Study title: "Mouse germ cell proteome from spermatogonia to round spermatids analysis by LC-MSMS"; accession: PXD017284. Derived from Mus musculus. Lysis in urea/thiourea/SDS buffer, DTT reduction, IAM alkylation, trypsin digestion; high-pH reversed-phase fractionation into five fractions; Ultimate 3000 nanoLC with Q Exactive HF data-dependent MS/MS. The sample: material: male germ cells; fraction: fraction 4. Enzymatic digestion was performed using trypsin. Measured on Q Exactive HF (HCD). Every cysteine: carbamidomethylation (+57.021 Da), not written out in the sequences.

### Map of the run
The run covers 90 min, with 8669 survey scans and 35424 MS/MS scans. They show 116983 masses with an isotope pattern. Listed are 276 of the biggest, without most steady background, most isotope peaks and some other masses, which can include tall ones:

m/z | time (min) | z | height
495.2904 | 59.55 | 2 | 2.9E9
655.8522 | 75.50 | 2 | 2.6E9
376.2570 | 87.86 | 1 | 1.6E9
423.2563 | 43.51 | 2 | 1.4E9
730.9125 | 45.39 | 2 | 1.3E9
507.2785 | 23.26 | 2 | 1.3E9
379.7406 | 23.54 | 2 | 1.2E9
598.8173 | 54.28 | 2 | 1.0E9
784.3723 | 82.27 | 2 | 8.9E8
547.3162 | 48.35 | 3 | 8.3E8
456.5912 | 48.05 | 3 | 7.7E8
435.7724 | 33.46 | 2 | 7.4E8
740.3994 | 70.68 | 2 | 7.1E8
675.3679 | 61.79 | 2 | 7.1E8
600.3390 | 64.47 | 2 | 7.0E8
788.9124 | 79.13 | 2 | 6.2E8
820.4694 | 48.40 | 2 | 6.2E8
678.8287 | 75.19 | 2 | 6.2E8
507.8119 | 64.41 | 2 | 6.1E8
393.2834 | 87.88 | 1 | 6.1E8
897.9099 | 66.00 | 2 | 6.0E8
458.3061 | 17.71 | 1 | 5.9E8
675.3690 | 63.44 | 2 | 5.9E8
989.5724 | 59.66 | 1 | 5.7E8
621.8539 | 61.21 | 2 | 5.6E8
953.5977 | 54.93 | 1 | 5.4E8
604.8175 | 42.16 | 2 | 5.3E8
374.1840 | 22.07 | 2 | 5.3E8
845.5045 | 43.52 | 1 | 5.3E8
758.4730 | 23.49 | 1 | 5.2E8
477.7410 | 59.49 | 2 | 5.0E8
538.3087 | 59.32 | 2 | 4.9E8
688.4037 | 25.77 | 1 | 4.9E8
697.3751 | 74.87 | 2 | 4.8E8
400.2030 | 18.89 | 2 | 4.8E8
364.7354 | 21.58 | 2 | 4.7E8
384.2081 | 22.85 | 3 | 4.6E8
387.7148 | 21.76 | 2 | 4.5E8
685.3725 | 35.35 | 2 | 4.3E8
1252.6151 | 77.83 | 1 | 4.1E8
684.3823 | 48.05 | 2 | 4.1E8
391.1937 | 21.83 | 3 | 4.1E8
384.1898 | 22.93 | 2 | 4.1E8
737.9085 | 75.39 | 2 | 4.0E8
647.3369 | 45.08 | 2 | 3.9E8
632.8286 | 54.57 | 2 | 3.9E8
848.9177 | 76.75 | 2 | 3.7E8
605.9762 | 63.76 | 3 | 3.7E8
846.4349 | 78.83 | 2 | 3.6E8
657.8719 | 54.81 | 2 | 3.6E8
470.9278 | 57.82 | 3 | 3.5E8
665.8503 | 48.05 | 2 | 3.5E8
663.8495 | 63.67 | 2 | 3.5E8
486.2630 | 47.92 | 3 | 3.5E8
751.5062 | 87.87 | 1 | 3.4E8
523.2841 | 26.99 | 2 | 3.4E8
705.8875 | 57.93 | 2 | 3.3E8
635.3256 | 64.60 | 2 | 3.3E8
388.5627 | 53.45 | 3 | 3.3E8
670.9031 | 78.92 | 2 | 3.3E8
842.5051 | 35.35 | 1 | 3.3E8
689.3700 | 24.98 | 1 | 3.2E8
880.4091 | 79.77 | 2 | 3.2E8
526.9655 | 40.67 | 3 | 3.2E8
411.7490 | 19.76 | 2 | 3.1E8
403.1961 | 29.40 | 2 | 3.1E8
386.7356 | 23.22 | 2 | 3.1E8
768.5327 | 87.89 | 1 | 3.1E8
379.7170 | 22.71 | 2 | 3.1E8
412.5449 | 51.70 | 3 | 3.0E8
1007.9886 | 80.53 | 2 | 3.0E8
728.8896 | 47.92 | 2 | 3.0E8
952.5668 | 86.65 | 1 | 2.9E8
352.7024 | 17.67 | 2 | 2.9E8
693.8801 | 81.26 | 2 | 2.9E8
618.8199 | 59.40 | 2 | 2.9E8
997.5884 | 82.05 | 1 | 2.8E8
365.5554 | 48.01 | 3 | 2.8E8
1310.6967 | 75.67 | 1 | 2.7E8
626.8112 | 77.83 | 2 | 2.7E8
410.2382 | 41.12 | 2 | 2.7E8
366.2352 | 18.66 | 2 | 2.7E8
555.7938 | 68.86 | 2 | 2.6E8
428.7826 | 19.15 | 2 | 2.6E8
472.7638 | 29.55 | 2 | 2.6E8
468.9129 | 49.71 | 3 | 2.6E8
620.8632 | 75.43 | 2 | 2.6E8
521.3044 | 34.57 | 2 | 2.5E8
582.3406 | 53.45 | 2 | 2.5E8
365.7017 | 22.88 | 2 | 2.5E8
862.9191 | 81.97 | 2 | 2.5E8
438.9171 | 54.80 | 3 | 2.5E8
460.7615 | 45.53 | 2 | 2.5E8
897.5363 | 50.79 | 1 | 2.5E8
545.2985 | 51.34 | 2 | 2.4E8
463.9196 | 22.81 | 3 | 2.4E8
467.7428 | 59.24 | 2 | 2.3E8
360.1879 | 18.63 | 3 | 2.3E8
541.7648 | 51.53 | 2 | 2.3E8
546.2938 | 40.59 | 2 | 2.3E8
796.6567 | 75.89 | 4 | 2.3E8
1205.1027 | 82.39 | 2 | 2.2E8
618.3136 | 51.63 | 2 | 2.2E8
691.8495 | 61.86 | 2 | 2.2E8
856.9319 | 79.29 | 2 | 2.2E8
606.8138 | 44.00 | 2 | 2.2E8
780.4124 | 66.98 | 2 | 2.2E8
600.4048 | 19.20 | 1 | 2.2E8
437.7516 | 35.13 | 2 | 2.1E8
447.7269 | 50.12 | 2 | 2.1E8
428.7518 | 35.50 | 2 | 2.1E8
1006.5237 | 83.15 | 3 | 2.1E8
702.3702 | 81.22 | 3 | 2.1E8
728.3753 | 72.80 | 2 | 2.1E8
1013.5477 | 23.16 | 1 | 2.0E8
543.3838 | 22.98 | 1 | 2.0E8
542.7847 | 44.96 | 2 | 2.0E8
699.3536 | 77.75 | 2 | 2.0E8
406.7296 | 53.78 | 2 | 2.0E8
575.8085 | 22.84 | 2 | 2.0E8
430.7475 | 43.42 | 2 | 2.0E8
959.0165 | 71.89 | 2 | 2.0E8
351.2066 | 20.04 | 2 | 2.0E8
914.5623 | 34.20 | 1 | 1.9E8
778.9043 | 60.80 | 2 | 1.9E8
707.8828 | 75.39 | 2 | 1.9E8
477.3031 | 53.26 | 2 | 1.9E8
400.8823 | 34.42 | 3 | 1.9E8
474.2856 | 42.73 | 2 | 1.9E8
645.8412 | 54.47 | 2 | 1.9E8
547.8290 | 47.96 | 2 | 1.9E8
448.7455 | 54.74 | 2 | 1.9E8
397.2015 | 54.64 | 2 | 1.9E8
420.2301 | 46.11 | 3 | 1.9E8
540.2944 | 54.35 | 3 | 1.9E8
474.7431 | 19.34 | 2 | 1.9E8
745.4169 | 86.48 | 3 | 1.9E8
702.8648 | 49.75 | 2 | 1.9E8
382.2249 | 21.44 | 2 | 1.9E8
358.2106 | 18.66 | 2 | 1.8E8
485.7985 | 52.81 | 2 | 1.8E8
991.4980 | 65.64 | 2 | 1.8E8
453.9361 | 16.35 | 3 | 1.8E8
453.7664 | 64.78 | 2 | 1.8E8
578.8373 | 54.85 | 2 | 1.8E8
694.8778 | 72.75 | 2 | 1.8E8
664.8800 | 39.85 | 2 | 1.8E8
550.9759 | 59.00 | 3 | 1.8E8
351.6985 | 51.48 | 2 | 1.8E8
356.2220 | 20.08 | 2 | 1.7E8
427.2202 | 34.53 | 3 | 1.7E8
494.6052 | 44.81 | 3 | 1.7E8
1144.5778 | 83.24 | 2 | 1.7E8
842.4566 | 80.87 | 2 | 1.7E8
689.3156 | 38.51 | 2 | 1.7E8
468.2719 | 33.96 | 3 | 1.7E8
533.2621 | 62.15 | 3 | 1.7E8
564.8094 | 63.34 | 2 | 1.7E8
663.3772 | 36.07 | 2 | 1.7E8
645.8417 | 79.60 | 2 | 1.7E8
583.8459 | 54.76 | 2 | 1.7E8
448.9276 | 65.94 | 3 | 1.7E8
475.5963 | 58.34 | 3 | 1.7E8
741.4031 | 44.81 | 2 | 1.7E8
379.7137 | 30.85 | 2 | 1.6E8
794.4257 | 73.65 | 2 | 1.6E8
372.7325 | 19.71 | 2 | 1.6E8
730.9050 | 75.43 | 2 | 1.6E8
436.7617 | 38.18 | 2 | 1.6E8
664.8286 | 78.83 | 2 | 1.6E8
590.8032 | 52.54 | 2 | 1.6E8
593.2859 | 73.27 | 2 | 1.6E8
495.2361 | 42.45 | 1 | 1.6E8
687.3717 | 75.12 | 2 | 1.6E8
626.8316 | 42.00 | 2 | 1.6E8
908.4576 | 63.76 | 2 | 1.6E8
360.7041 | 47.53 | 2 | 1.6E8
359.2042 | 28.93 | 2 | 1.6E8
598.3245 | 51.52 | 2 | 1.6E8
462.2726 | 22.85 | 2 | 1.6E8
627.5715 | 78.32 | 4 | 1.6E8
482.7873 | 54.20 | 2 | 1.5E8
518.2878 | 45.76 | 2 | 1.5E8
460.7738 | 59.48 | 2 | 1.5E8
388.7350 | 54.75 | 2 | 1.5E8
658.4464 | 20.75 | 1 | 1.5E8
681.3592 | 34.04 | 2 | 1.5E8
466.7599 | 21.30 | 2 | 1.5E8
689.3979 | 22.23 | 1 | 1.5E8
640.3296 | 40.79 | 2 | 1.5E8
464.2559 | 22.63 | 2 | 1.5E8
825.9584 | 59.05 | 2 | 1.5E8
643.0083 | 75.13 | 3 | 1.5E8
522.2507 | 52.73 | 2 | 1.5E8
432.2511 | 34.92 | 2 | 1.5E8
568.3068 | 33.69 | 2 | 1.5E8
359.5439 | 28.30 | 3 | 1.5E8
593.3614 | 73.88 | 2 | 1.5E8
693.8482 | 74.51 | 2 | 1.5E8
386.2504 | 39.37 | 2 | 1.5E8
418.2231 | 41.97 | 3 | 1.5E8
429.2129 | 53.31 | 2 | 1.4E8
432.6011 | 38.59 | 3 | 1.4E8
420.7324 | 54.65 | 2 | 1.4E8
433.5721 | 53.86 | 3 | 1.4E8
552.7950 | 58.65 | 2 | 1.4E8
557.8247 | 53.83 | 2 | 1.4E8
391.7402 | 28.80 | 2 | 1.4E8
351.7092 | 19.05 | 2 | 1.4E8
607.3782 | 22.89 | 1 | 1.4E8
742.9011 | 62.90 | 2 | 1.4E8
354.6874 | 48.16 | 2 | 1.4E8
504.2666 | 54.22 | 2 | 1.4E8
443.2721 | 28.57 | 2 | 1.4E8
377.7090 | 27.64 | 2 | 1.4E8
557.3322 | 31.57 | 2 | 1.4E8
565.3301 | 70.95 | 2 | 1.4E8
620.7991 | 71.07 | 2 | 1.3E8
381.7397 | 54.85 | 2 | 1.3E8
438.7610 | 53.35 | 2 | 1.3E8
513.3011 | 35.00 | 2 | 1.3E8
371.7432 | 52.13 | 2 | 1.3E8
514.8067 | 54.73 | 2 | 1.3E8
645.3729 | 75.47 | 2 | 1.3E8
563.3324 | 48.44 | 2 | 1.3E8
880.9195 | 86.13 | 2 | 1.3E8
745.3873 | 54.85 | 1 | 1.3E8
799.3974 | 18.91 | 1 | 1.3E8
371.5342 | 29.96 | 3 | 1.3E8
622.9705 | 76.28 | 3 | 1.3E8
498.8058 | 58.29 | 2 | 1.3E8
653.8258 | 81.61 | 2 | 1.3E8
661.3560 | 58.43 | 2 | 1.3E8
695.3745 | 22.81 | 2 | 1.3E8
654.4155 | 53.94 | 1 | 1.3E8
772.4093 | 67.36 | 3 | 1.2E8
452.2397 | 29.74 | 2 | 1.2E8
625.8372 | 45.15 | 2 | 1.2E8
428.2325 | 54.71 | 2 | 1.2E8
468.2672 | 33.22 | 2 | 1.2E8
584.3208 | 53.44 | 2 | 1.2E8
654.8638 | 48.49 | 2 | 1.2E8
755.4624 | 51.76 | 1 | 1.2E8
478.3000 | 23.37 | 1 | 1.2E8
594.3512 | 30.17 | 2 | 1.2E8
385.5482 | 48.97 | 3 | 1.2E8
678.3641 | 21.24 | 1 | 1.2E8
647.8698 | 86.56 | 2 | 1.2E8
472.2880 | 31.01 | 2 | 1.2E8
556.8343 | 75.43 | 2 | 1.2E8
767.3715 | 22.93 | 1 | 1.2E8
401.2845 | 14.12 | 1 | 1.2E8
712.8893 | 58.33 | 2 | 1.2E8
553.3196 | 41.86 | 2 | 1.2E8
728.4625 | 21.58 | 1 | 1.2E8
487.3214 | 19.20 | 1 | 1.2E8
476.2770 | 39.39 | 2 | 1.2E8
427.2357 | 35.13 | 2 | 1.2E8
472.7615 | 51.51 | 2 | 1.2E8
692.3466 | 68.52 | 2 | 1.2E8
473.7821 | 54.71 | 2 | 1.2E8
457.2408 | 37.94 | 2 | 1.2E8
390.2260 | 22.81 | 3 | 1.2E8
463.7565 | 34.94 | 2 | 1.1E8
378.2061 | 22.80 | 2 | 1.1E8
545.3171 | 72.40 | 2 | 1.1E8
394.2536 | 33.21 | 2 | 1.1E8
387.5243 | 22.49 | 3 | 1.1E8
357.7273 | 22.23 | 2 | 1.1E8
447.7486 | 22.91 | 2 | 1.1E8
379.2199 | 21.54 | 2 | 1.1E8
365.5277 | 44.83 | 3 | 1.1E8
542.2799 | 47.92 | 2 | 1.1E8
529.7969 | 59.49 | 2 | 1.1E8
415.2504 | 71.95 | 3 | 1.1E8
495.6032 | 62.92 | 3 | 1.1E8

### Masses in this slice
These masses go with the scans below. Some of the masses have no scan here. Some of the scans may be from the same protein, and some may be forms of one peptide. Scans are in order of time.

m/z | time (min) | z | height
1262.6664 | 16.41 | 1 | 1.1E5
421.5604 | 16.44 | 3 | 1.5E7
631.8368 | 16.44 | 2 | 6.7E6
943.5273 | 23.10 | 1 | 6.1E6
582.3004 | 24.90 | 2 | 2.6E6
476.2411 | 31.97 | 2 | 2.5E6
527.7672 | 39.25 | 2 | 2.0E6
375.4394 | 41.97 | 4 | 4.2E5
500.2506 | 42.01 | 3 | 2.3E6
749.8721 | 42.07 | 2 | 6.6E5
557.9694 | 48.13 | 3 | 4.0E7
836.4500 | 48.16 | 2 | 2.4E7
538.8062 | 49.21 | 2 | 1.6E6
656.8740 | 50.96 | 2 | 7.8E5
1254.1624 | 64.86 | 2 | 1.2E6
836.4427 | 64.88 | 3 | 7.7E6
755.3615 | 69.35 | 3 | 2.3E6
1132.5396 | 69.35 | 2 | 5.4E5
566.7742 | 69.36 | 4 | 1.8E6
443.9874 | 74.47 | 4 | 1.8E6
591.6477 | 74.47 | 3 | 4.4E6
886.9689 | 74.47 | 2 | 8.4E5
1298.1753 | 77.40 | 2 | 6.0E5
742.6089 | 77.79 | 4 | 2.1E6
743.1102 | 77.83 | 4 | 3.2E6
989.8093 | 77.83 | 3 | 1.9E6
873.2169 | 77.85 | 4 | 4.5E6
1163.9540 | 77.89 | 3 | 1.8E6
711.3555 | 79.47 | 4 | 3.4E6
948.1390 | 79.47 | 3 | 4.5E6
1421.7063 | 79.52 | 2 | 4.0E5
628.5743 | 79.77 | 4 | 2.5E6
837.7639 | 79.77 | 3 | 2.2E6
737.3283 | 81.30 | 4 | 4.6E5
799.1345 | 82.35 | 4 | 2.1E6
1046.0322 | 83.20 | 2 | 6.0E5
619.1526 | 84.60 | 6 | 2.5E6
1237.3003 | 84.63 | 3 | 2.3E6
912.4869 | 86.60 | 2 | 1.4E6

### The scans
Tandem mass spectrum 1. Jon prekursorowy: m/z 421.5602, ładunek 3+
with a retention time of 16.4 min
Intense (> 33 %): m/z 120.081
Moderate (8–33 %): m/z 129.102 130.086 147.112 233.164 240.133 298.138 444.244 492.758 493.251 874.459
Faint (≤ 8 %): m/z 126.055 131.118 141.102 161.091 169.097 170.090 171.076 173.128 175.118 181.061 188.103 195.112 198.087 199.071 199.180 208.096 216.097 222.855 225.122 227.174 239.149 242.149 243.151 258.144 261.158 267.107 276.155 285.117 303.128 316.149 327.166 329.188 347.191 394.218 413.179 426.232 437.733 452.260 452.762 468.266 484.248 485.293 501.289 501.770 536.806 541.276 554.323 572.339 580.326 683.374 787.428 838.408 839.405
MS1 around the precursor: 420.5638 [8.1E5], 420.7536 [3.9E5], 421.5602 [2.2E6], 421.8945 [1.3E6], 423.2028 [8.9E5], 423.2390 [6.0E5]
Fragment annotation: Imm-F (120.081), y1-H2O (129.102), y1-NH3 (130.086), PA-CO internal (141.102), y1 (147.112), PA internal (169.097), QS-CO internal (188.103), QS-H2O internal (198.087), QS internal (216.097), a2 (233.164), LQ internal (242.149), b2-H2O (243.151), y2-H2O (258.144), b2 (261.158), y2 (276.155), QSS-H2O internal (285.117), PAE internal (298.138), QSS internal (303.128), y3 (347.191), y7++ (394.218), y4-H2O (426.232), y8++ (437.733), y4 (444.244), y9-H2O++ (492.758), y9-NH3++ (493.251), y5-H2O (554.323), y5 (572.339), y6-NH3 (683.374), y7 (787.428), y8 (874.459)
Peptide: FLQSSQKPAEK (prob. 0.99)
Source protein: Paraneoplastic antigen-like protein 5 (Pnma5, Q5DTT8)

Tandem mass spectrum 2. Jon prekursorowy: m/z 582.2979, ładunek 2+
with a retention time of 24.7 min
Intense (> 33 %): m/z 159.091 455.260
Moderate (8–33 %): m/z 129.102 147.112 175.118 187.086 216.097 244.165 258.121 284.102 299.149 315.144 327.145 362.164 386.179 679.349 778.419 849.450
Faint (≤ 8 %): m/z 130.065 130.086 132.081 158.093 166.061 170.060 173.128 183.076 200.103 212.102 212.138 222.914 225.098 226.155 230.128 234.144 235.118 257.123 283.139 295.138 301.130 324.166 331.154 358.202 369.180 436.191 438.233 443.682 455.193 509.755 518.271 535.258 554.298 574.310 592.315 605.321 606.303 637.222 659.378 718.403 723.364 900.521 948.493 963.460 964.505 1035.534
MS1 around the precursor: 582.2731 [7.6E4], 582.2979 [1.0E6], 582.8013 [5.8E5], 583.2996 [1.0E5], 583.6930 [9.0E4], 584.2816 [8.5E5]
Fragment annotation: y1-H2O (129.102), y1-NH3 (130.086), y1 (147.112), Imm-W (159.091), PN internal (212.102), SH internal (225.098), y2-H2O (226.155), AW-CO internal (230.128), HP internal (235.118), y2 (244.165), AW internal (258.121), b3 (315.144), VSH internal (324.166), b4 (386.179), SHPN internal (436.191), y4-NH3 (438.233), y4 (455.260), y9-NH3++ (509.755), y9++ (518.271), y5 (592.315), y6 (679.349), y7 (778.419), y8 (849.450), y9 (1035.534)
Peptide: GAWAVSHPNPK (prob. 0.99)
Source protein: Paraneoplastic antigen-like protein 5 (Pnma5, Q5DTT8)

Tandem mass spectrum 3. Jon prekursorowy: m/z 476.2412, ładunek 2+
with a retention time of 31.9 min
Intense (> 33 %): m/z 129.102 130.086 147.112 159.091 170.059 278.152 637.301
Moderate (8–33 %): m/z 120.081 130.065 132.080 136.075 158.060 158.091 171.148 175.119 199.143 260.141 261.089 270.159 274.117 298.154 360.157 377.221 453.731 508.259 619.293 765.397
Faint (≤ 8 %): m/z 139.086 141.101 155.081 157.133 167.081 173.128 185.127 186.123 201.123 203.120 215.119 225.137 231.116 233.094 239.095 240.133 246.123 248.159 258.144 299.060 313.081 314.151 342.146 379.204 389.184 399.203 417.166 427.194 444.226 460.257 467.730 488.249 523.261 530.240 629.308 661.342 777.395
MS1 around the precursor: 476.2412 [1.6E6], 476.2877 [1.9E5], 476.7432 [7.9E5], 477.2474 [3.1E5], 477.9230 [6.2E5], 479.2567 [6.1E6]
Fragment annotation: y1-H2O (129.102), y1-NH3 (130.086), y1 (147.112), Imm-W (159.091), MV-CO internal (203.120), MV internal (231.116), EM-CO internal (233.094), KE-H2O internal (240.133), y4-NH3++ (246.123), KE internal (258.144), y2-H2O (260.141), EM internal (261.089), y2 (278.152), b2-NH3 (298.154), EMV-H2O internal (342.146), EMV internal (360.157), y3 (377.221), KEM internal (389.184), b3-NH3 (427.194), b3 (444.226), precursor-NH3++ (467.730), KEMV internal (488.249), y4 (508.259), y5-H2O (619.293), y5 (637.301), y6 (765.397)
Peptide: WKEMVMK (prob. 0.99)
Source protein: Inorganic pyrophosphatase 2, mitochondrial (Ppa2, Q91VM9)

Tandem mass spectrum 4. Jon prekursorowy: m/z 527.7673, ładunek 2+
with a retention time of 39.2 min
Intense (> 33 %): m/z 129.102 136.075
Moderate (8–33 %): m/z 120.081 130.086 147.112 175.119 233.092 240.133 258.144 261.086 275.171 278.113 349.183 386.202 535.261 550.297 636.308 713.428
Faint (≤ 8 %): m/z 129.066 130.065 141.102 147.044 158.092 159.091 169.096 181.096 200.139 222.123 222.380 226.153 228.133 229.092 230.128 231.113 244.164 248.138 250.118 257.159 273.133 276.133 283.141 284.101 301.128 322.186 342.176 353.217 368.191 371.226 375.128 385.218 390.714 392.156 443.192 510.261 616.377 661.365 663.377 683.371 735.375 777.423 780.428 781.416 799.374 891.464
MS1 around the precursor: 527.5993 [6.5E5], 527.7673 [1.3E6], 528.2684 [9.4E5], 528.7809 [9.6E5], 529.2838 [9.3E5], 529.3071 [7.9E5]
Fragment annotation: Imm-F (120.081), y1-H2O (129.102), y1-NH3 (130.086), Imm-Y (136.075), y1 (147.112), NI-CO internal (200.139), NI internal (228.133), NN internal (229.092), FQ-CO internal (248.138), a2 (250.118), y2-H2O (257.159), y2-NH3 (258.144), b2-NH3 (261.086), y2 (275.171), FQ internal (276.133), b2 (278.113), NNI internal (342.176), b3-NH3 (375.128), y3-H2O (385.218), y3-NH3 (386.202), b3 (392.156), y4 (550.297), y5 (663.377), y6 (777.423), y7 (891.464)
Peptide: YNNIFQQK (prob. 0.99)
Source protein: Cytoskeleton-associated protein 2-like (Ckap2l, Q7TS74)
Likely co-fragmented peptide: EKLPANQYTWSSR (3+), giving y1 (175.119), y3 (349.183), b3 (371.226), y4 (535.261), y5 (636.308), b7 (781.416), y6 (799.374)

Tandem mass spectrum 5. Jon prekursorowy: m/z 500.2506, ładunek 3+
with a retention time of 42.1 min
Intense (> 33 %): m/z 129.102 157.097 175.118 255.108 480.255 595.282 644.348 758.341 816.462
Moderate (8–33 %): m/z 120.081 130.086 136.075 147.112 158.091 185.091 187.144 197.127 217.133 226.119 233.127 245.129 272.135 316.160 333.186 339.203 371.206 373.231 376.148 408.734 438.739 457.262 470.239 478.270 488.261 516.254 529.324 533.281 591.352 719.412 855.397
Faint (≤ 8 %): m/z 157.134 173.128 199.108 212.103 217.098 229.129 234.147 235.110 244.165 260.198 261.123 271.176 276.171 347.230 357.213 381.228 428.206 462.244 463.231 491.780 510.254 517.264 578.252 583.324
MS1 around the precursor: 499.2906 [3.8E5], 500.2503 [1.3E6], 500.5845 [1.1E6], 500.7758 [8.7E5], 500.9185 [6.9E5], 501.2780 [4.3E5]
Fragment annotation: Imm-F (120.081), Imm-Y (136.075), y1-NH3 (158.091), y1 (175.118), PF-CO internal (217.133), y2-NH3 (229.129), PY-CO internal (233.127), PF internal (245.129), b2-NH3 (255.108), PY internal (261.123), b2 (272.135), FK internal (276.171), y3-NH3 (316.160), y3 (333.186), b6++ (371.206), PYN[Deamidated] internal (376.148), y7++ (428.206), y4-H2O (462.244), y4-NH3 (463.231), y4 (480.255), a4 (488.261), b8++ (510.254), b4 (516.254), RPFK internal (529.324), y5-NH3 (578.252), y5 (595.282), b5 (644.348), y6 (758.341), y7 (855.397)
Peptide: DRPFKPYN[Deamidated]FSAR (prob. 0.99)
Source protein: Phenylalanine--tRNA ligase alpha subunit (Farsa, Q8C0C7)

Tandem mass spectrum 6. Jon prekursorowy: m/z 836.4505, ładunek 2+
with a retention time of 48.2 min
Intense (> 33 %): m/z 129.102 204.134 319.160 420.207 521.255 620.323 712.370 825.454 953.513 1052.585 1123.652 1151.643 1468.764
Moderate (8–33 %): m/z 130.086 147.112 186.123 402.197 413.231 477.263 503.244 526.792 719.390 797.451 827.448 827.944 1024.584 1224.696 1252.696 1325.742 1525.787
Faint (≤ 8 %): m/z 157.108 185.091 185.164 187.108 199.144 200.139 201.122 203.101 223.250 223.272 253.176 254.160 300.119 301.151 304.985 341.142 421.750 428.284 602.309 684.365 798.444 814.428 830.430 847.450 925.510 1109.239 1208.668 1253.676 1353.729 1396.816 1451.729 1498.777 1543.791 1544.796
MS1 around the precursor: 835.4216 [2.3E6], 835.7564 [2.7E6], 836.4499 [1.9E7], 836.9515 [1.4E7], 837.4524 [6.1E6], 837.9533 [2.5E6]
Fragment annotation: y1-H2O (129.102), y1-NH3 (130.086), y1 (147.112), TT-H2O internal (185.091), y2-H2O (186.123), y2-NH3 (187.108), VV internal (199.144), SL internal (201.122), TT internal (203.101), y2 (204.134), b2 (254.160), y3-H2O (301.151), y3 (319.160), y4-H2O (402.197), b8++ (413.231), y4 (420.207), b9++ (477.263), y5-H2O (503.244), y5 (521.255), b10++ (526.792), y6-H2O (602.309), y6 (620.323), b7 (712.370), y7 (719.390), b8 (825.454), precursor-H2O++ (827.448), precursor-NH3++ (827.944), y8-NH3 (830.430), y8 (847.450), b9 (953.513), a10 (1024.584), b10 (1052.585), a11 (1123.652), b11 (1151.643), a12 (1224.696), b12 (1252.696), b14 (1468.764), y15-NH3 (1498.777), b15 (1525.787)
Peptide: RPNSGSLIQVVTTDGK (prob. 0.99)
Source protein: Dihydropteridine reductase (Qdpr, Q8BVI4)

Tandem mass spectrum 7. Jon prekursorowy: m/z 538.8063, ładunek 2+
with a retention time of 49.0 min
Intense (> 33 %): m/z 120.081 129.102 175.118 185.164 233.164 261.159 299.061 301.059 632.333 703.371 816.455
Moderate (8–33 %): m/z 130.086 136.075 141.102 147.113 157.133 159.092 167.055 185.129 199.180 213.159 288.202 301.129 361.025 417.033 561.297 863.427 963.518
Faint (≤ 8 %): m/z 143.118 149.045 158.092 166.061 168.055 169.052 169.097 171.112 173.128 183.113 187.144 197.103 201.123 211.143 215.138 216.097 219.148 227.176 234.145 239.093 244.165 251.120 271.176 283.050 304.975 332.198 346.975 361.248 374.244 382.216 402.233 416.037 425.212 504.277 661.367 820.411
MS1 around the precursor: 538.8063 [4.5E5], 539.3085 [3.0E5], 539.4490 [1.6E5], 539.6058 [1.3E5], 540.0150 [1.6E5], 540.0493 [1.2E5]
Fragment annotation: Imm-F (120.081), IA-CO internal (157.133), y1-NH3 (158.092), y1 (175.118), IA internal (185.129), AGS internal (216.097), a2 (233.164), b2 (261.159), y2-NH3 (271.176), y2 (288.202), FIA internal (332.198), b3 (374.244), y4 (504.277), y5 (561.297), y6 (632.333), y7 (703.371), y8 (816.455), y9 (963.518)
Peptide: IFIAAGSEIR (prob. 0.99)
Source protein: BBSome complex member BBS7 (Bbs7, Q8K2G4)

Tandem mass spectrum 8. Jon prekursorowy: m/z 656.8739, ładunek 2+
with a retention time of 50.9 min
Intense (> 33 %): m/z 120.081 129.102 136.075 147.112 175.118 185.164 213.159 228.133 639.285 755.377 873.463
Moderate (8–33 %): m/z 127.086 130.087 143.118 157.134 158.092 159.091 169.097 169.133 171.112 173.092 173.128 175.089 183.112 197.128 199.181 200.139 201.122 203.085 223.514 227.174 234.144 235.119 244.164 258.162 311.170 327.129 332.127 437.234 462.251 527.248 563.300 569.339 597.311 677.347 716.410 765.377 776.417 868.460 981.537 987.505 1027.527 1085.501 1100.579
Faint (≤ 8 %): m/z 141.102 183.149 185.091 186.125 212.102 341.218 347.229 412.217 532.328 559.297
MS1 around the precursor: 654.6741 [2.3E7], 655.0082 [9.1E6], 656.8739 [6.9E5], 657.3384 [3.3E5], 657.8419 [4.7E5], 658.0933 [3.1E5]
Fragment annotation: y1-H2O (129.102), y1-NH3 (130.087), y1 (147.112), a2 (185.164), b2 (213.159), y2 (234.144), NPV internal (311.170), ILN internal (341.218), y3 (347.229), PVNT internal (412.217), y8++ (437.234), y4 (462.251), y5 (563.300), y6 (677.347), y7 (776.417), y8 (873.463), y9 (987.505), y10 (1100.579)
Peptide: VILNPVNTN[Deamidated]LSK (prob. 0.98)
Source protein: Kinesin family member 13B (Kif13b, A0A286YCV9)

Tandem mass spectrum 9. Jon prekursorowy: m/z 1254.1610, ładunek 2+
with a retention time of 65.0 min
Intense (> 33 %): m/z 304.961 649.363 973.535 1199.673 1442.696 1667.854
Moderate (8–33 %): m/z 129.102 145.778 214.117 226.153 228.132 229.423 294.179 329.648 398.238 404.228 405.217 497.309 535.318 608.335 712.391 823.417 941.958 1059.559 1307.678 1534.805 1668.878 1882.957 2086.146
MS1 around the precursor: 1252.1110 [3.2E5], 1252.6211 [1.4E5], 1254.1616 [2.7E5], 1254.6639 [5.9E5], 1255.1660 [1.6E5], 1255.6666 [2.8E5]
Fragment annotation: y1-H2O (129.102), VN internal (214.117), PK internal (226.153), NL internal (228.132), y2 (294.179), y3-H2O (404.228), y3-NH3 (405.217), b5 (497.309), y4 (535.318), b6-NH3 (608.335), y5 (649.363), b7 (712.391), b9-NH3 (823.417), y8 (973.535), y12 (1442.696), b15 (1534.805), y14 (1667.854), y17 (1882.957)
Peptide: GLVNLQSGAPKPEENPNLNIQFK (prob. 0.90)
Source protein: AP-3 complex subunit mu-1 (Ap3m1, Q9JKC8)

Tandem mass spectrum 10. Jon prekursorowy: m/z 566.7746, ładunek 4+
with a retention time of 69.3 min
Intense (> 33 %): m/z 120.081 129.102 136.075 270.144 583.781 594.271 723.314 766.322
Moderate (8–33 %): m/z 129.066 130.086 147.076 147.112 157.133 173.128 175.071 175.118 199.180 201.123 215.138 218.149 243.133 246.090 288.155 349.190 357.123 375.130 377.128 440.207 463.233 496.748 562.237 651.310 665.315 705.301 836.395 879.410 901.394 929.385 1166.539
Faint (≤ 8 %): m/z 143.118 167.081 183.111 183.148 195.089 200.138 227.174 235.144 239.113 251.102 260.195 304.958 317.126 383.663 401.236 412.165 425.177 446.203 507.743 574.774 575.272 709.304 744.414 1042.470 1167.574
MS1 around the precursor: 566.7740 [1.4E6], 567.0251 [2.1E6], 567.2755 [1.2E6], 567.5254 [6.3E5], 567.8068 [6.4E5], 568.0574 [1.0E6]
Fragment annotation: Imm-F (120.081), y1-H2O (129.102), y1-NH3 (130.086), Imm-Y (136.075), a2 (147.076), y1 (147.112), b2 (175.071), LL-CO internal (199.180), y2-H2O (200.138), y2-NH3 (201.123), LE-CO internal (215.138), y2 (218.149), LL internal (227.174), HT internal (239.113), LE internal (243.133), MN internal (246.090), b3-H2O (270.144), b3 (288.155), NMA internal (317.126), y3 (349.190), EMN-H2O internal (357.123), EMN internal (375.130), MNM internal (377.128), b4 (401.236), THAD internal (425.177), y4-NH3 (446.203), y4 (463.233), b11-H2O++ (574.774), b11-H2O++ M+1 (575.272), b11++ (583.781), y5 (594.271), b12++ (665.315), y6-H2O (705.301), y6 (723.314), y7 (836.395)
Peptide: SSLLGFHTHADYVLEMNMAK (prob. 0.99)
Source protein: Thimet oligopeptidase (Thop1, Q8C1A5)

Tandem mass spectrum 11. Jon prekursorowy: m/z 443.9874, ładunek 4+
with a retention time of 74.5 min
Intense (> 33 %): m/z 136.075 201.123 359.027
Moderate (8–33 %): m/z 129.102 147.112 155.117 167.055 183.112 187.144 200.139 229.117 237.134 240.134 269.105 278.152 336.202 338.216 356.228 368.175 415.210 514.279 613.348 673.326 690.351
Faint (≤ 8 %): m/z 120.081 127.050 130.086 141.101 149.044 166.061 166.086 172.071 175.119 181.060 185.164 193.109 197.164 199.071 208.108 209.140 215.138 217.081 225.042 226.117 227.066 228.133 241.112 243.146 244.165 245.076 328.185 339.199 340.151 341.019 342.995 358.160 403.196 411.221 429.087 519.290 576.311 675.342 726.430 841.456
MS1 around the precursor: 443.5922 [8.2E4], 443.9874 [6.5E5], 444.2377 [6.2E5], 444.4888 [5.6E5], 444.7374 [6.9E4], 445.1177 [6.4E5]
Fragment annotation: y1-H2O (129.102), y1-NH3 (130.086), Imm-Y (136.075), y1 (147.112), y3++ (208.108), b2-NH3 (226.117), b2 (243.146), y2 (278.152), DLV internal (328.185), VVH internal (336.202), b3-H2O (338.216), b3-NH3 (339.199), IED-H2O internal (340.151), b3 (356.228), IED internal (358.160), VHM internal (368.175), y3 (415.210), y4 (514.279), b4 (519.290), b5 (576.311), y5 (613.348), b6-NH3 (673.326), b6 (690.351), y6 (726.430), y7 (841.456)
Peptide: KNIYGNIEDLVVHMK (prob. 0.99)
Source protein: Alkyldihydroxyacetonephosphate synthase, peroxisomal (Agps, Q8C0I1)

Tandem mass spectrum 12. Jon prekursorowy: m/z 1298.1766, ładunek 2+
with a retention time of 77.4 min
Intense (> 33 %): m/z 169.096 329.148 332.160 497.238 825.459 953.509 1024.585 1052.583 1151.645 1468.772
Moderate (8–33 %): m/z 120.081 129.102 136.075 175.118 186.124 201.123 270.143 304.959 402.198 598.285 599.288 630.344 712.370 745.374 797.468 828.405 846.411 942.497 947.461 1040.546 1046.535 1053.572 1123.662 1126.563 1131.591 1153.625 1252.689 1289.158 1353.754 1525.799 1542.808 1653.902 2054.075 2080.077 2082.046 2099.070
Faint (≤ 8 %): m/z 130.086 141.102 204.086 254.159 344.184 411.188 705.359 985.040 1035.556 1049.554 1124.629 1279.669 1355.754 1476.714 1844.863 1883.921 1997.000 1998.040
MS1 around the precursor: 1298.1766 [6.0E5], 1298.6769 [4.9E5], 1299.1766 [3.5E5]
Fragment annotation: Imm-F (120.081), Imm-Y (136.075), PA-CO internal (141.102), PA internal (169.096), GK internal (186.124), SL internal (201.123), b2 (254.159), TPA internal (270.143), y2 (329.148), PAY internal (332.160), TEL internal (344.184), TDGK internal (402.198), y4 (497.238), y5 (598.285), b6 (599.288), b7 (712.370), b8 (825.459), b18++ (942.497), b9 (953.509), a10 (1024.585), b10-NH3 (1035.556), b20-H2O++ (1040.546), b20++ (1049.554), b10 (1052.583), a11 (1123.662), y10 (1126.563), b11 (1151.645), b12 (1252.689), precursor-NH3++ (1289.158), b13 (1353.754), b14 (1468.772), b15 (1525.799), b16 (1653.902), b20-H2O (2080.077)
Peptide: RPNSGSLIQVVTTDGKTELTPAYF isolated at M+1 (prob. 0.99)
Source protein: Dihydropteridine reductase (Qdpr, Q8BVI4)

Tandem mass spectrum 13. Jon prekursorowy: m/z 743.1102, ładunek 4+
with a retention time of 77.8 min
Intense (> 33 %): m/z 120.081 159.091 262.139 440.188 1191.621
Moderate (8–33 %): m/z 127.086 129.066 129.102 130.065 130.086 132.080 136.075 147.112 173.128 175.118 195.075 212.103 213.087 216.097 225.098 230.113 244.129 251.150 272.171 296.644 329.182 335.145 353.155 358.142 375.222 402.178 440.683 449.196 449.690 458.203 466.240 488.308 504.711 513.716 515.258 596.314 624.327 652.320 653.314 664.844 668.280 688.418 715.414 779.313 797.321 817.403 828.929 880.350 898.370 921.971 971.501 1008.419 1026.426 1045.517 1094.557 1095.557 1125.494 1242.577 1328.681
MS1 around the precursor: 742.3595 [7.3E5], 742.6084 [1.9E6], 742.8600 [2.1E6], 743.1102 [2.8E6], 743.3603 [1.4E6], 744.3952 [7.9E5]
Fragment annotation: Imm-F (120.081), y1-H2O (129.102), y1-NH3 (130.086), y1 (147.112), Imm-W (159.091), TQ-H2O internal (212.103), b2 (216.097), HS internal (225.098), TQ internal (230.113), y2-H2O (244.129), LH internal (251.150), y2 (262.139), TQV internal (329.182), b3-H2O (335.145), b3 (353.155), PME internal (358.142), y3 (375.222), WSQ internal (402.178), b4 (440.188), b8-H2O++ (440.683), b8++ (449.690), SQLH internal (466.240), y4 (488.308), b9-H2O++ (504.711), b9++ (513.716), TQVW internal (515.258), y11++ (596.314), y12++ (664.844), b6 (668.280), y6 (688.418), b7-H2O (779.313), b7 (797.321), y15++ (828.929), b8-H2O (880.350), b8 (898.370), y16++ (921.971), y17++ (971.501), b9-H2O (1008.419), b9 (1026.426), b10 (1125.494), y11 (1191.621), y12 (1328.681)
Peptide: SQHSPMETQVWSQLHPGDSFSLLLDK isolated at M+2 (prob. 0.99)
Source protein: Aprataxin and PNK-like factor (Aplf, Q9D842)

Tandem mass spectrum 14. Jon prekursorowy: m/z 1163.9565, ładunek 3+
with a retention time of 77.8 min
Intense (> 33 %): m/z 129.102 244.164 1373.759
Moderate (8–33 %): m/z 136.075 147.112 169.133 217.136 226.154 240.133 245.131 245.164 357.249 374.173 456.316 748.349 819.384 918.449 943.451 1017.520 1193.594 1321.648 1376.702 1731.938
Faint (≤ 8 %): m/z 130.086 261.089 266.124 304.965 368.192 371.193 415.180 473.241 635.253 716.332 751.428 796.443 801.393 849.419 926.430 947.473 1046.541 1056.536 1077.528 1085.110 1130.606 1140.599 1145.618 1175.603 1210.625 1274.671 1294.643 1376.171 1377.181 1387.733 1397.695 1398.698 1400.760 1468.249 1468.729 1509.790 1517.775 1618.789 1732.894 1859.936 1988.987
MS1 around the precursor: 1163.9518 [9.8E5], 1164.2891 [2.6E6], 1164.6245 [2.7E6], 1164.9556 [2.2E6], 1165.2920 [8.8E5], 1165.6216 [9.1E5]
Fragment annotation: y1-H2O (129.102), y1-NH3 (130.086), Imm-Y (136.075), y1 (147.112), a2 (217.136), y2-H2O (226.154), y2 (244.164), b2 (245.131), ME internal (261.089), HQ internal (266.124), y3 (357.249), LQE internal (371.193), b3 (374.173), PSTE internal (415.180), y4 (456.316), b4 (473.241), b6 (716.332), y14++ (751.428), b14-NH3++ (801.393), b8-NH3 (926.430), b8 (943.451), b9 (1056.536), y20++ (1085.110), b10 (1193.594), b23++ (1294.643), b11 (1321.648), y13 (1373.759), b24++ (1376.171), b26++ (1468.249), b27++ (1517.775), b17 (1988.987)
Peptide: LMEVNENILHQPSLLQEKPSTEGYIAVVLPK (prob. 0.99)
Source protein: Protein Abitram (Abitram, Q80ZQ9)

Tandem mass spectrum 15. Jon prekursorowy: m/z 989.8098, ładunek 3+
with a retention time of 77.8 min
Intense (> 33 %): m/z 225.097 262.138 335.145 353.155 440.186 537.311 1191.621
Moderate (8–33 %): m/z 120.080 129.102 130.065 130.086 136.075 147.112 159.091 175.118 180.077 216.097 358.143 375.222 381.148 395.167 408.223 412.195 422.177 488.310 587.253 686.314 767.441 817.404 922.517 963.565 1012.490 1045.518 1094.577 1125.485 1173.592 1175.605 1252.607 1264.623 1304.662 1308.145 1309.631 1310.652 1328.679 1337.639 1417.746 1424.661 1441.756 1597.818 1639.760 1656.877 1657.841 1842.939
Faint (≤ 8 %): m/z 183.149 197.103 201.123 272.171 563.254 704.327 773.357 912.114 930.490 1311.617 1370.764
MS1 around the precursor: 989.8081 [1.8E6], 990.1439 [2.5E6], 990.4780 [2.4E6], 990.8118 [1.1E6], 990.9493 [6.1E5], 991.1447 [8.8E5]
Fragment annotation: Imm-F (120.080), y1-H2O (129.102), y1-NH3 (130.086), y1 (147.112), Imm-W (159.091), HS-CO internal (197.103), SL internal (201.123), b2 (216.097), HS internal (225.097), y2 (262.138), b3-H2O (335.145), b3 (353.155), PME internal (358.143), y3 (375.222), a4 (412.195), b4-H2O (422.177), b4 (440.186), y4 (488.310), b10++ (563.254), PMETQV internal (686.314), y8 (922.517), y10 (1094.577), b10 (1125.485), y11-H2O (1173.592), y11 (1191.621), y22++ (1264.623), y23++ (1308.145), y12-H2O (1310.652), y12 (1328.679), y13 (1441.756), b14 (1639.760), y15 (1656.877), y16 (1842.939)
Peptide: SQHSPMETQVWSQLHPGDSFSLLLDK (prob. 0.99)
Source protein: Aprataxin and PNK-like factor (Aplf, Q9D842)

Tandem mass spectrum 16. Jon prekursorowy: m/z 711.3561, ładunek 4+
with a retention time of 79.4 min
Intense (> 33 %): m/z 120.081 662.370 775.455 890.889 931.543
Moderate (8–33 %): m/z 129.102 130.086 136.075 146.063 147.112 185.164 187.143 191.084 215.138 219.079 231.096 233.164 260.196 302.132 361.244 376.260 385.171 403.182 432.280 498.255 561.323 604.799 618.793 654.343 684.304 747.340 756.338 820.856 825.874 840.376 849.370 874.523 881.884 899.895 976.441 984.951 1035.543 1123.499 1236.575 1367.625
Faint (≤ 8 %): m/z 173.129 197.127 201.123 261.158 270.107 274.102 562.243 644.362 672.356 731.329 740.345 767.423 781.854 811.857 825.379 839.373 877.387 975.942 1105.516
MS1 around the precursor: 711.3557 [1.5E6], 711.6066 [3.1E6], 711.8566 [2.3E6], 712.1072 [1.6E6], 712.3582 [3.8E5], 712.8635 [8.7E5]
Fragment annotation: Imm-F (120.081), y1-H2O (129.102), y1-NH3 (130.086), y1 (147.112), TL-CO internal (187.143), a2 (191.084), TL-H2O internal (197.127), TL internal (215.138), b2 (219.079), TE internal (231.096), FI-CO internal (233.164), y2 (260.196), FI internal (261.158), GPD internal (270.107), GSE internal (274.102), TEA internal (302.132), y3 (361.244), TEAT internal (403.182), y4 (432.280), y5 (561.323), b11++ (618.793), y6-H2O (644.362), y6 (662.370), b12++ (684.304), b14-H2O++ (747.340), b14++ (756.338), y7 (775.455), b15-H2O++ (811.857), b15++ (820.856), b8 (839.373), b16-H2O++ (840.376), b16++ (849.370), y8 (874.523), b17-H2O++ (890.889), b17++ (899.895), y9 (931.543), b19-H2O++ (975.942), b19-H2O++ M+1 (976.441), b19++ (984.951), b10 (1123.499), b11 (1236.575), b12 (1367.625)
Peptide: MSTGPDIHHFIMGSEGTLGVITEATIK (prob. 0.99)
Source protein: Alkyldihydroxyacetonephosphate synthase, peroxisomal (Agps, Q8C0I1)

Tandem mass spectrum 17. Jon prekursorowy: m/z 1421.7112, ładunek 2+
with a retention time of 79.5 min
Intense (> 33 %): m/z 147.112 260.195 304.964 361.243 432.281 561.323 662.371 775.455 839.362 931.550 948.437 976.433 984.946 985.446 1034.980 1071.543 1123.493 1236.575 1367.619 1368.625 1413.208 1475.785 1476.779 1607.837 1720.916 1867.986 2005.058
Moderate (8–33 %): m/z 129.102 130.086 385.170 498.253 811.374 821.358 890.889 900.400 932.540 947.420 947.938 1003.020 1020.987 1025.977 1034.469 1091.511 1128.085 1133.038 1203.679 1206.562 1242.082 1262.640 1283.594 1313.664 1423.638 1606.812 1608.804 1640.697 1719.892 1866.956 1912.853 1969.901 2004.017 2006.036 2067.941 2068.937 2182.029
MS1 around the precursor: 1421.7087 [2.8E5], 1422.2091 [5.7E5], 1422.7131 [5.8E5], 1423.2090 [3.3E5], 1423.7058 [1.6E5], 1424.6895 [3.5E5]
Same neutral mass as scan 16, at another charge and at about the same time. Shared peaks include that scan's y1, y2, y3, y4, y5, y6, y7 and y9.
Fragment annotation: y1-H2O (129.102), y1-NH3 (130.086), y1 (147.112), y2 (260.195), y3 (361.243), y4 (432.281), y5 (561.323), y6 (662.371), y7 (775.455), a8 (811.374), b8-H2O (821.358), b8 (839.362), b17-H2O++ (890.889), y9 (931.550), b18-H2O++ (947.420), a9 (948.437), b9 (976.433), b19++ (984.946), b19++ M+1 (985.446), b20++ (1034.469), b10 (1123.493), b11 (1236.575), b12 (1367.619), b12 M+1 (1368.625), precursor-NH3++ (1413.208), y15 (1475.785), y15 M+1 (1476.779), y16 (1606.812), b15 (1640.697), y17 (1719.892), y18 (1866.956), y19 (2004.017), b20 (2067.941)
Peptide: MSTGPDIHHFIMGSEGTLGVITEATIK (prob. 0.90)
Source protein: Alkyldihydroxyacetonephosphate synthase, peroxisomal (Agps, Q8C0I1)

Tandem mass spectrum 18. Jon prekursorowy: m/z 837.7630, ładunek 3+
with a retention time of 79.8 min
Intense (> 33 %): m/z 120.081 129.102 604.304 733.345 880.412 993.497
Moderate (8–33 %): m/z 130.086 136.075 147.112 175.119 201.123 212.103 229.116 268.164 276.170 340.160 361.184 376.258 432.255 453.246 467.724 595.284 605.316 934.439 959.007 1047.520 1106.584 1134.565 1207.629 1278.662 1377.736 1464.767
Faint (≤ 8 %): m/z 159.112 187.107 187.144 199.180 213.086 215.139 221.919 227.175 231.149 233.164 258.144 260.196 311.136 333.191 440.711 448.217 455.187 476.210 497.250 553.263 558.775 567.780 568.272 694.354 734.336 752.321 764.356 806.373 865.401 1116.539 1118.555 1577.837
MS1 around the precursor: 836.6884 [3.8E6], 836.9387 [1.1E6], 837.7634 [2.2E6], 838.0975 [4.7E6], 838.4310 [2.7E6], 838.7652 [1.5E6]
Fragment annotation: Imm-F (120.081), y1-H2O (129.102), y1-NH3 (130.086), y1 (147.112), SV-CO internal (159.112), SV internal (187.107), TL-CO internal (187.144), LL-CO internal (199.180), IS internal (201.123), PN internal (212.103), DP internal (213.086), TL internal (215.139), LL internal (227.175), y2-H2O (258.144), b2 (276.170), b3 (333.191), PNQ internal (340.160), y3 (432.255), y7++ (440.711), KGFD internal (448.217), PNQI internal (453.246), DPNQ internal (455.187), b8++ (467.724), y8++ (497.250), b10-H2O++ (558.775), b10++ (567.780), b5 (595.284), y5 (604.304), b13-H2O++ (694.354), y6 (733.345), b7 (806.373), y7 (880.412), b8 (934.439), y17++ (959.007), y8 (993.497), b9 (1047.520), y9 (1106.584), b10-H2O (1116.539), b20++ (1118.555), b10 (1134.565), y10 (1207.629), y11 (1278.662), y12 (1377.736), y13 (1464.767), y14 (1577.837)
Peptide: FKGFDPNQISVATLLFEGDREK (prob. 0.99)
Source protein: Alkyldihydroxyacetonephosphate synthase, peroxisomal (Agps, Q8C0I1)

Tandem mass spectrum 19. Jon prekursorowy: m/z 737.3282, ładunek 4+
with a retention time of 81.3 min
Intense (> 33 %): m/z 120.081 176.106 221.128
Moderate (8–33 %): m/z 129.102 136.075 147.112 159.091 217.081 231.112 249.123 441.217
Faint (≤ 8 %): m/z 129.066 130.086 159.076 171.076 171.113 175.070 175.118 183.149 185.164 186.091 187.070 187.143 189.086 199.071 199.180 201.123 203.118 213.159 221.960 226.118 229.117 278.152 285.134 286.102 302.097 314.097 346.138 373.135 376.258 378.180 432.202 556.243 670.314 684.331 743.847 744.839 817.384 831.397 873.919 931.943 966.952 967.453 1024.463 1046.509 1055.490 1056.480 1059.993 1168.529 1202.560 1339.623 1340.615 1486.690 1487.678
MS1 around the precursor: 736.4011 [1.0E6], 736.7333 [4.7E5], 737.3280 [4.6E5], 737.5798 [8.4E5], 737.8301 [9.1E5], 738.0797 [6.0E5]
Fragment annotation: Imm-F (120.081), y1-H2O (129.102), y1-NH3 (130.086), Imm-Y (136.075), y1 (147.112), AD-CO internal (159.076), AD internal (187.070), TD-CO internal (189.086), TD-H2O internal (199.071), DI-CO internal (201.123), TD internal (217.081), a2 (221.128), DI internal (229.117), b2-H2O (231.112), b2 (249.123), y2 (278.152), FH internal (285.134), DAD internal (302.097), ADAD internal (373.135), b3-H2O (378.180), FFH internal (432.202), y3 (441.217), y4 (556.243), y10++ (670.314), y5 (684.331), y11++ (743.847), y12++ (817.384), y6 (831.397), y13++ (873.919), y15++ (966.952), y15++ M+1 (967.453), y16++ (1024.463), y8 (1055.490), y17++ (1059.993), y9 (1202.560), y10 (1339.623), y11 (1486.690)
Peptide: FTFTDSEADADIFFHFSHFKDYMK (prob. 0.99)
Source protein: Tubulin--tyrosine ligase-like protein 12 (Ttll12, Q3UDE2)

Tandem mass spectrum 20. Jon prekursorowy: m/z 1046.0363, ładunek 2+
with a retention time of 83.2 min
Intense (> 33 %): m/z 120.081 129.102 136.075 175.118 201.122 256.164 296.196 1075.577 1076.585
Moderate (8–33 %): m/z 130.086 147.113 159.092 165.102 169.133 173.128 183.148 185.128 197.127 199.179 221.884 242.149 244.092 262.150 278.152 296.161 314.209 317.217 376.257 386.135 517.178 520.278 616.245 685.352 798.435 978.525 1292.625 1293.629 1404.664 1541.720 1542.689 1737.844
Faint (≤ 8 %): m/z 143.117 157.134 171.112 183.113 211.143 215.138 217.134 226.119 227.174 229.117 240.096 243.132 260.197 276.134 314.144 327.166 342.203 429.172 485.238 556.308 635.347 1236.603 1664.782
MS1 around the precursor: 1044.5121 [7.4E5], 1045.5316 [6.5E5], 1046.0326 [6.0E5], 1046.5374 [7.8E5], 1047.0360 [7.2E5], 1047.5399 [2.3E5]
Fragment annotation: Imm-F (120.081), y1-H2O (129.102), y1-NH3 (130.086), y1 (147.113), a2 (173.128), b2-H2O (183.113), b2 (201.122), y2 (278.152), PPT internal (296.161), b3-H2O (296.196), QQG internal (314.144), b3 (314.209), LLD internal (342.203), DQQG internal (429.172), y4 (520.278), PPTFL internal (556.308), PPTFLE internal (685.352), b7 (798.435), y8 (978.525), y9 (1075.577), y9 M+1 (1076.585), y11 (1292.625), b12-NH3 (1293.629)
Peptide: LSLLDQQGCPPTFLELMK isolated at M+1 (prob. 0.90)
Source protein: Paraneoplastic antigen-like protein 5 (Pnma5, Q5DTT8)

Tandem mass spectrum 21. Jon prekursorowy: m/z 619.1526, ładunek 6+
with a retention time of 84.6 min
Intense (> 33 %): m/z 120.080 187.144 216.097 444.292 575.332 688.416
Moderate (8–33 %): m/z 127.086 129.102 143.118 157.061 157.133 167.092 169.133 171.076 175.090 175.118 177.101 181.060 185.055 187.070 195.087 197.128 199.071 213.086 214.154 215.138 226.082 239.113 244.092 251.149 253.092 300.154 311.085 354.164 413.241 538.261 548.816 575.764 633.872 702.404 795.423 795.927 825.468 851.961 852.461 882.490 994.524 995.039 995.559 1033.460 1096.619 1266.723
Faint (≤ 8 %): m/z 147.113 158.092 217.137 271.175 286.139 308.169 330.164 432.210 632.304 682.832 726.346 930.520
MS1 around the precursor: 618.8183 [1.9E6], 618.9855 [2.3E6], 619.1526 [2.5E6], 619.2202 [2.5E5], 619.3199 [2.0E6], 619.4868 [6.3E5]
Fragment annotation: Imm-F (120.080), y1-NH3 (158.092), HG-CO internal (167.092), y1 (175.118), DA internal (187.070), TL-CO internal (187.144), HG internal (195.087), TL-H2O internal (197.128), TL internal (215.138), a2 (216.097), b2-H2O (226.082), TH internal (239.113), b2 (244.092), HL internal (251.149), DH internal (253.092), y2-NH3 (271.175), EGV internal (286.139), LDA internal (300.154), HGL internal (308.169), TLD internal (330.164), y7++ (413.241), y4 (444.292), y10++ (548.816), y5 (575.332), y12++ (633.872), y6 (688.416), y13++ (702.404), y15++ (795.423), y15++ M+1 (795.927), y7 (825.468), y16++ (851.961), y16++ M+1 (852.461), y8 (882.490), y19++ (994.524), y10 (1096.619), y12 (1266.723)
Peptide: NETLDATHLAEFHQIEGVIADHGLTLGHLMGVLR isolated at M+2 (prob. 0.85) / none of these (prob. 0.15)
Source protein: Phenylalanine--tRNA ligase alpha subunit (Farsa, Q8C0C7)

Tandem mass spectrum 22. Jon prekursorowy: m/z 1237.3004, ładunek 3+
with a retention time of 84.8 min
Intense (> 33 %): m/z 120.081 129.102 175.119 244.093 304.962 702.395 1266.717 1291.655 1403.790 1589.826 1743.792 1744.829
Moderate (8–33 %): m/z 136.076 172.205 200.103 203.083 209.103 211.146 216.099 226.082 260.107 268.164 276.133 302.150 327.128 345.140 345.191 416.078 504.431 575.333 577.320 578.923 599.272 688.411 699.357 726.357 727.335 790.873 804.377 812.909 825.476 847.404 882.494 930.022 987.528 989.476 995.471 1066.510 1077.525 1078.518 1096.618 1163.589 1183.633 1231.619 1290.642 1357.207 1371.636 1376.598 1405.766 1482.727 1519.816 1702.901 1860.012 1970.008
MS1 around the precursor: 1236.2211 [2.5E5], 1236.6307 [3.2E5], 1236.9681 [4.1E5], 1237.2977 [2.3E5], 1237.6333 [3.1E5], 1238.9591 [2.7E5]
Fragment annotation: Imm-F (120.081), y1 (175.119), a2 (216.099), b2-H2O (226.082), b2 (244.093), LMG internal (302.150), b3-H2O (327.128), b3 (345.140), y5 (575.333), y6 (688.411), y13++ (702.395), b7-H2O (727.335), b14++ (804.377), y7 (825.476), y8 (882.494), y18++ (930.022), b9 (995.471), b10 (1066.510), y10 (1096.618), y22++ (1183.633), y12 (1266.717), y25++ (1357.207), y13 (1403.790)
Peptide: NETLDATHLAEFHQIEGVIADHGLTLGHLMGVLR isolated at M+2 (prob. 0.90)
Source protein: Phenylalanine--tRNA ligase alpha subunit (Farsa, Q8C0C7)

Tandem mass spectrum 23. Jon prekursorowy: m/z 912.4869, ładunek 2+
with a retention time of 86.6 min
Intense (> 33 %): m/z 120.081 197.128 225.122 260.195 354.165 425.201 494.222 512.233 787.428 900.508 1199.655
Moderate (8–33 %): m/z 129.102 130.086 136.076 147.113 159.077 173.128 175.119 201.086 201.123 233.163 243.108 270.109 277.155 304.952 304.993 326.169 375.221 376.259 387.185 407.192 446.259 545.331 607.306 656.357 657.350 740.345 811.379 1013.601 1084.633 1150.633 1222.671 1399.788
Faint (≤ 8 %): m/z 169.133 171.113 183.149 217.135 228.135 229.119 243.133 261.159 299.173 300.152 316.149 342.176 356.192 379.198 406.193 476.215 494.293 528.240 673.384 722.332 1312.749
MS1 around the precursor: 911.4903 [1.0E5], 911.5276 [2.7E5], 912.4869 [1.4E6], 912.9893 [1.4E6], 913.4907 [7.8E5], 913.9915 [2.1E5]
Fragment annotation: y1-H2O (129.102), y1-NH3 (130.086), y1 (147.113), AS internal (159.077), VA internal (171.113), SL-CO internal (173.128), a2 (197.128), EA internal (201.086), SL internal (201.123), b2 (225.122), LN internal (228.135), LD internal (229.119), NQ internal (243.108), LE internal (243.133), y2 (260.195), LDA internal (300.152), SLD internal (316.149), a3 (326.169), NQV internal (342.176), b3 (354.165), LNQ internal (356.192), y3 (375.221), ASLD internal (387.185), b4-H2O (407.192), b4 (425.201), y4 (446.259), b5-H2O (494.222), b5 (512.233), y5 (545.331), b6-H2O (607.306), y6-NH3 (656.357), y6 (673.384), b7-H2O (722.332), b7 (740.345), y7 (787.428), b8 (811.379), y8 (900.508), y9 (1013.601), y10 (1084.633), y11 (1199.655), y12 (1312.749), y13 (1399.788)
Peptide: [Gln->pyro-Glu]-QLEASLDALLNQVADLK (prob. 0.99)
Source protein: Mediator of RNA polymerase II transcription subunit 8 (Med8, Q9D7W5)

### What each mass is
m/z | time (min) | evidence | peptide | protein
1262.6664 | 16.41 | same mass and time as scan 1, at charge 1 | FLQSSQKPAEK | Pnma5
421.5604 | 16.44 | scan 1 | FLQSSQKPAEK | Pnma5
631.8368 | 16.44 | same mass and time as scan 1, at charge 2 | FLQSSQKPAEK | Pnma5
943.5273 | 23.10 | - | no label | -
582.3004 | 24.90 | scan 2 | GAWAVSHPNPK | Pnma5
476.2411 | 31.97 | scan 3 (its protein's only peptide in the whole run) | WKEMVMK | Ppa2 (rests on one peptide)
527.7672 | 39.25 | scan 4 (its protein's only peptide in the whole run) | YNNIFQQK | Ckap2l (rests on one peptide)
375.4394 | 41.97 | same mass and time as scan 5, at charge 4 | DRPFKPYN[Deamidated]FSAR | Farsa
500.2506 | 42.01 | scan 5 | DRPFKPYN[Deamidated]FSAR | Farsa
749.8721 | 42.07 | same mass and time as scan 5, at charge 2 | DRPFKPYN[Deamidated]FSAR | Farsa
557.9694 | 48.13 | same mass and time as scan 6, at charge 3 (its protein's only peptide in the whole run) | RPNSGSLIQVVTTDGK | Qdpr (rests on one peptide)
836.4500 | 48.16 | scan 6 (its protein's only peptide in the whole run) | RPNSGSLIQVVTTDGK | Qdpr (rests on one peptide)
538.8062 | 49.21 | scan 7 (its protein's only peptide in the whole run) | IFIAAGSEIR | Bbs7 (rests on one peptide)
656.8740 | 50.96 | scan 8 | VILNPVNTN[Deamidated]LSK | Kif13b
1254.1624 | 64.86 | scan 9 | GLVNLQSGAPKPEENPNLNIQFK | Ap3m1
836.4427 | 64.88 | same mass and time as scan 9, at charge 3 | GLVNLQSGAPKPEENPNLNIQFK | Ap3m1
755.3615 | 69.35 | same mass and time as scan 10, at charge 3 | SSLLGFHTHADYVLEMNMAK | Thop1
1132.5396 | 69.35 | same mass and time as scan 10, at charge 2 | SSLLGFHTHADYVLEMNMAK | Thop1
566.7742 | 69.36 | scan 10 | SSLLGFHTHADYVLEMNMAK | Thop1
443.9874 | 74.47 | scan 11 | KNIYGNIEDLVVHMK | Agps
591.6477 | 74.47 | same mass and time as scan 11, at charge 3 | KNIYGNIEDLVVHMK | Agps
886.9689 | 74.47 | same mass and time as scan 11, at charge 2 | KNIYGNIEDLVVHMK | Agps
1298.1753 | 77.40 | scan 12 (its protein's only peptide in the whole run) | RPNSGSLIQVVTTDGKTELTPAYF isolated at M+1 | Qdpr (rests on one peptide)
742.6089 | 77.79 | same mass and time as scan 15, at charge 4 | SQHSPMETQVWSQLHPGDSFSLLLDK | Aplf
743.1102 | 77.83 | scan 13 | SQHSPMETQVWSQLHPGDSFSLLLDK isolated at M+2 | Aplf
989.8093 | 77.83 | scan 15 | SQHSPMETQVWSQLHPGDSFSLLLDK | Aplf
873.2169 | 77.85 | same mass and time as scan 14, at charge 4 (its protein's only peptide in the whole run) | LMEVNENILHQPSLLQEKPSTEGYIAVVLPK | Abitram (rests on one peptide)
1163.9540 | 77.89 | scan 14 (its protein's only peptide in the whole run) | LMEVNENILHQPSLLQEKPSTEGYIAVVLPK | Abitram (rests on one peptide)
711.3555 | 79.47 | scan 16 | MSTGPDIHHFIMGSEGTLGVITEATIK | Agps
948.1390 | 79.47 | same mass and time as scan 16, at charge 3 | MSTGPDIHHFIMGSEGTLGVITEATIK | Agps
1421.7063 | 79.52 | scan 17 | MSTGPDIHHFIMGSEGTLGVITEATIK | Agps
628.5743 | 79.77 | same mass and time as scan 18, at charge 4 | FKGFDPNQISVATLLFEGDREK | Agps
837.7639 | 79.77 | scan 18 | FKGFDPNQISVATLLFEGDREK | Agps
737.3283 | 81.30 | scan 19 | FTFTDSEADADIFFHFSHFKDYMK | Ttll12
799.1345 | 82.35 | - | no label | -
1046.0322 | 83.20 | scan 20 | LSLLDQQGCPPTFLELMK isolated at M+1 | Pnma5
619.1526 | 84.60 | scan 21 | NETLDATHLAEFHQIEGVIADHGLTLGHLMGVLR isolated at M+2 | Farsa
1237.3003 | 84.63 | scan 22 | NETLDATHLAEFHQIEGVIADHGLTLGHLMGVLR isolated at M+2 | Farsa
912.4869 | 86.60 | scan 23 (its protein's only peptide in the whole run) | [Gln->pyro-Glu]-QLEASLDALLNQVADLK | Med8 (rests on one peptide)

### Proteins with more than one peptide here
- Scans 1, 2 and 20: 3 peptides of Paraneoplastic antigen-like protein 5 (Pnma5, Q5DTT8). These scans cover residues 249-259, 307-324 and 424-434 of its 618 residues.
- Scans 5, 21 and 22: 2 peptides of Phenylalanine--tRNA ligase alpha subunit (Farsa, Q8C0C7). These scans cover residues 204-215 and 359-392 of its 508 residues.
- Scans 6 and 12: 2 peptides of Dihydropteridine reductase (Qdpr, Q8BVI4). These scans cover residues 218-241 of its 241 residues.
- Scans 11, 16, 17 and 18: 3 peptides of Alkyldihydroxyacetonephosphate synthase, peroxisomal (Agps, Q8C0I1). These scans cover residues 310-324, 341-367 and 442-463 of its 645 residues.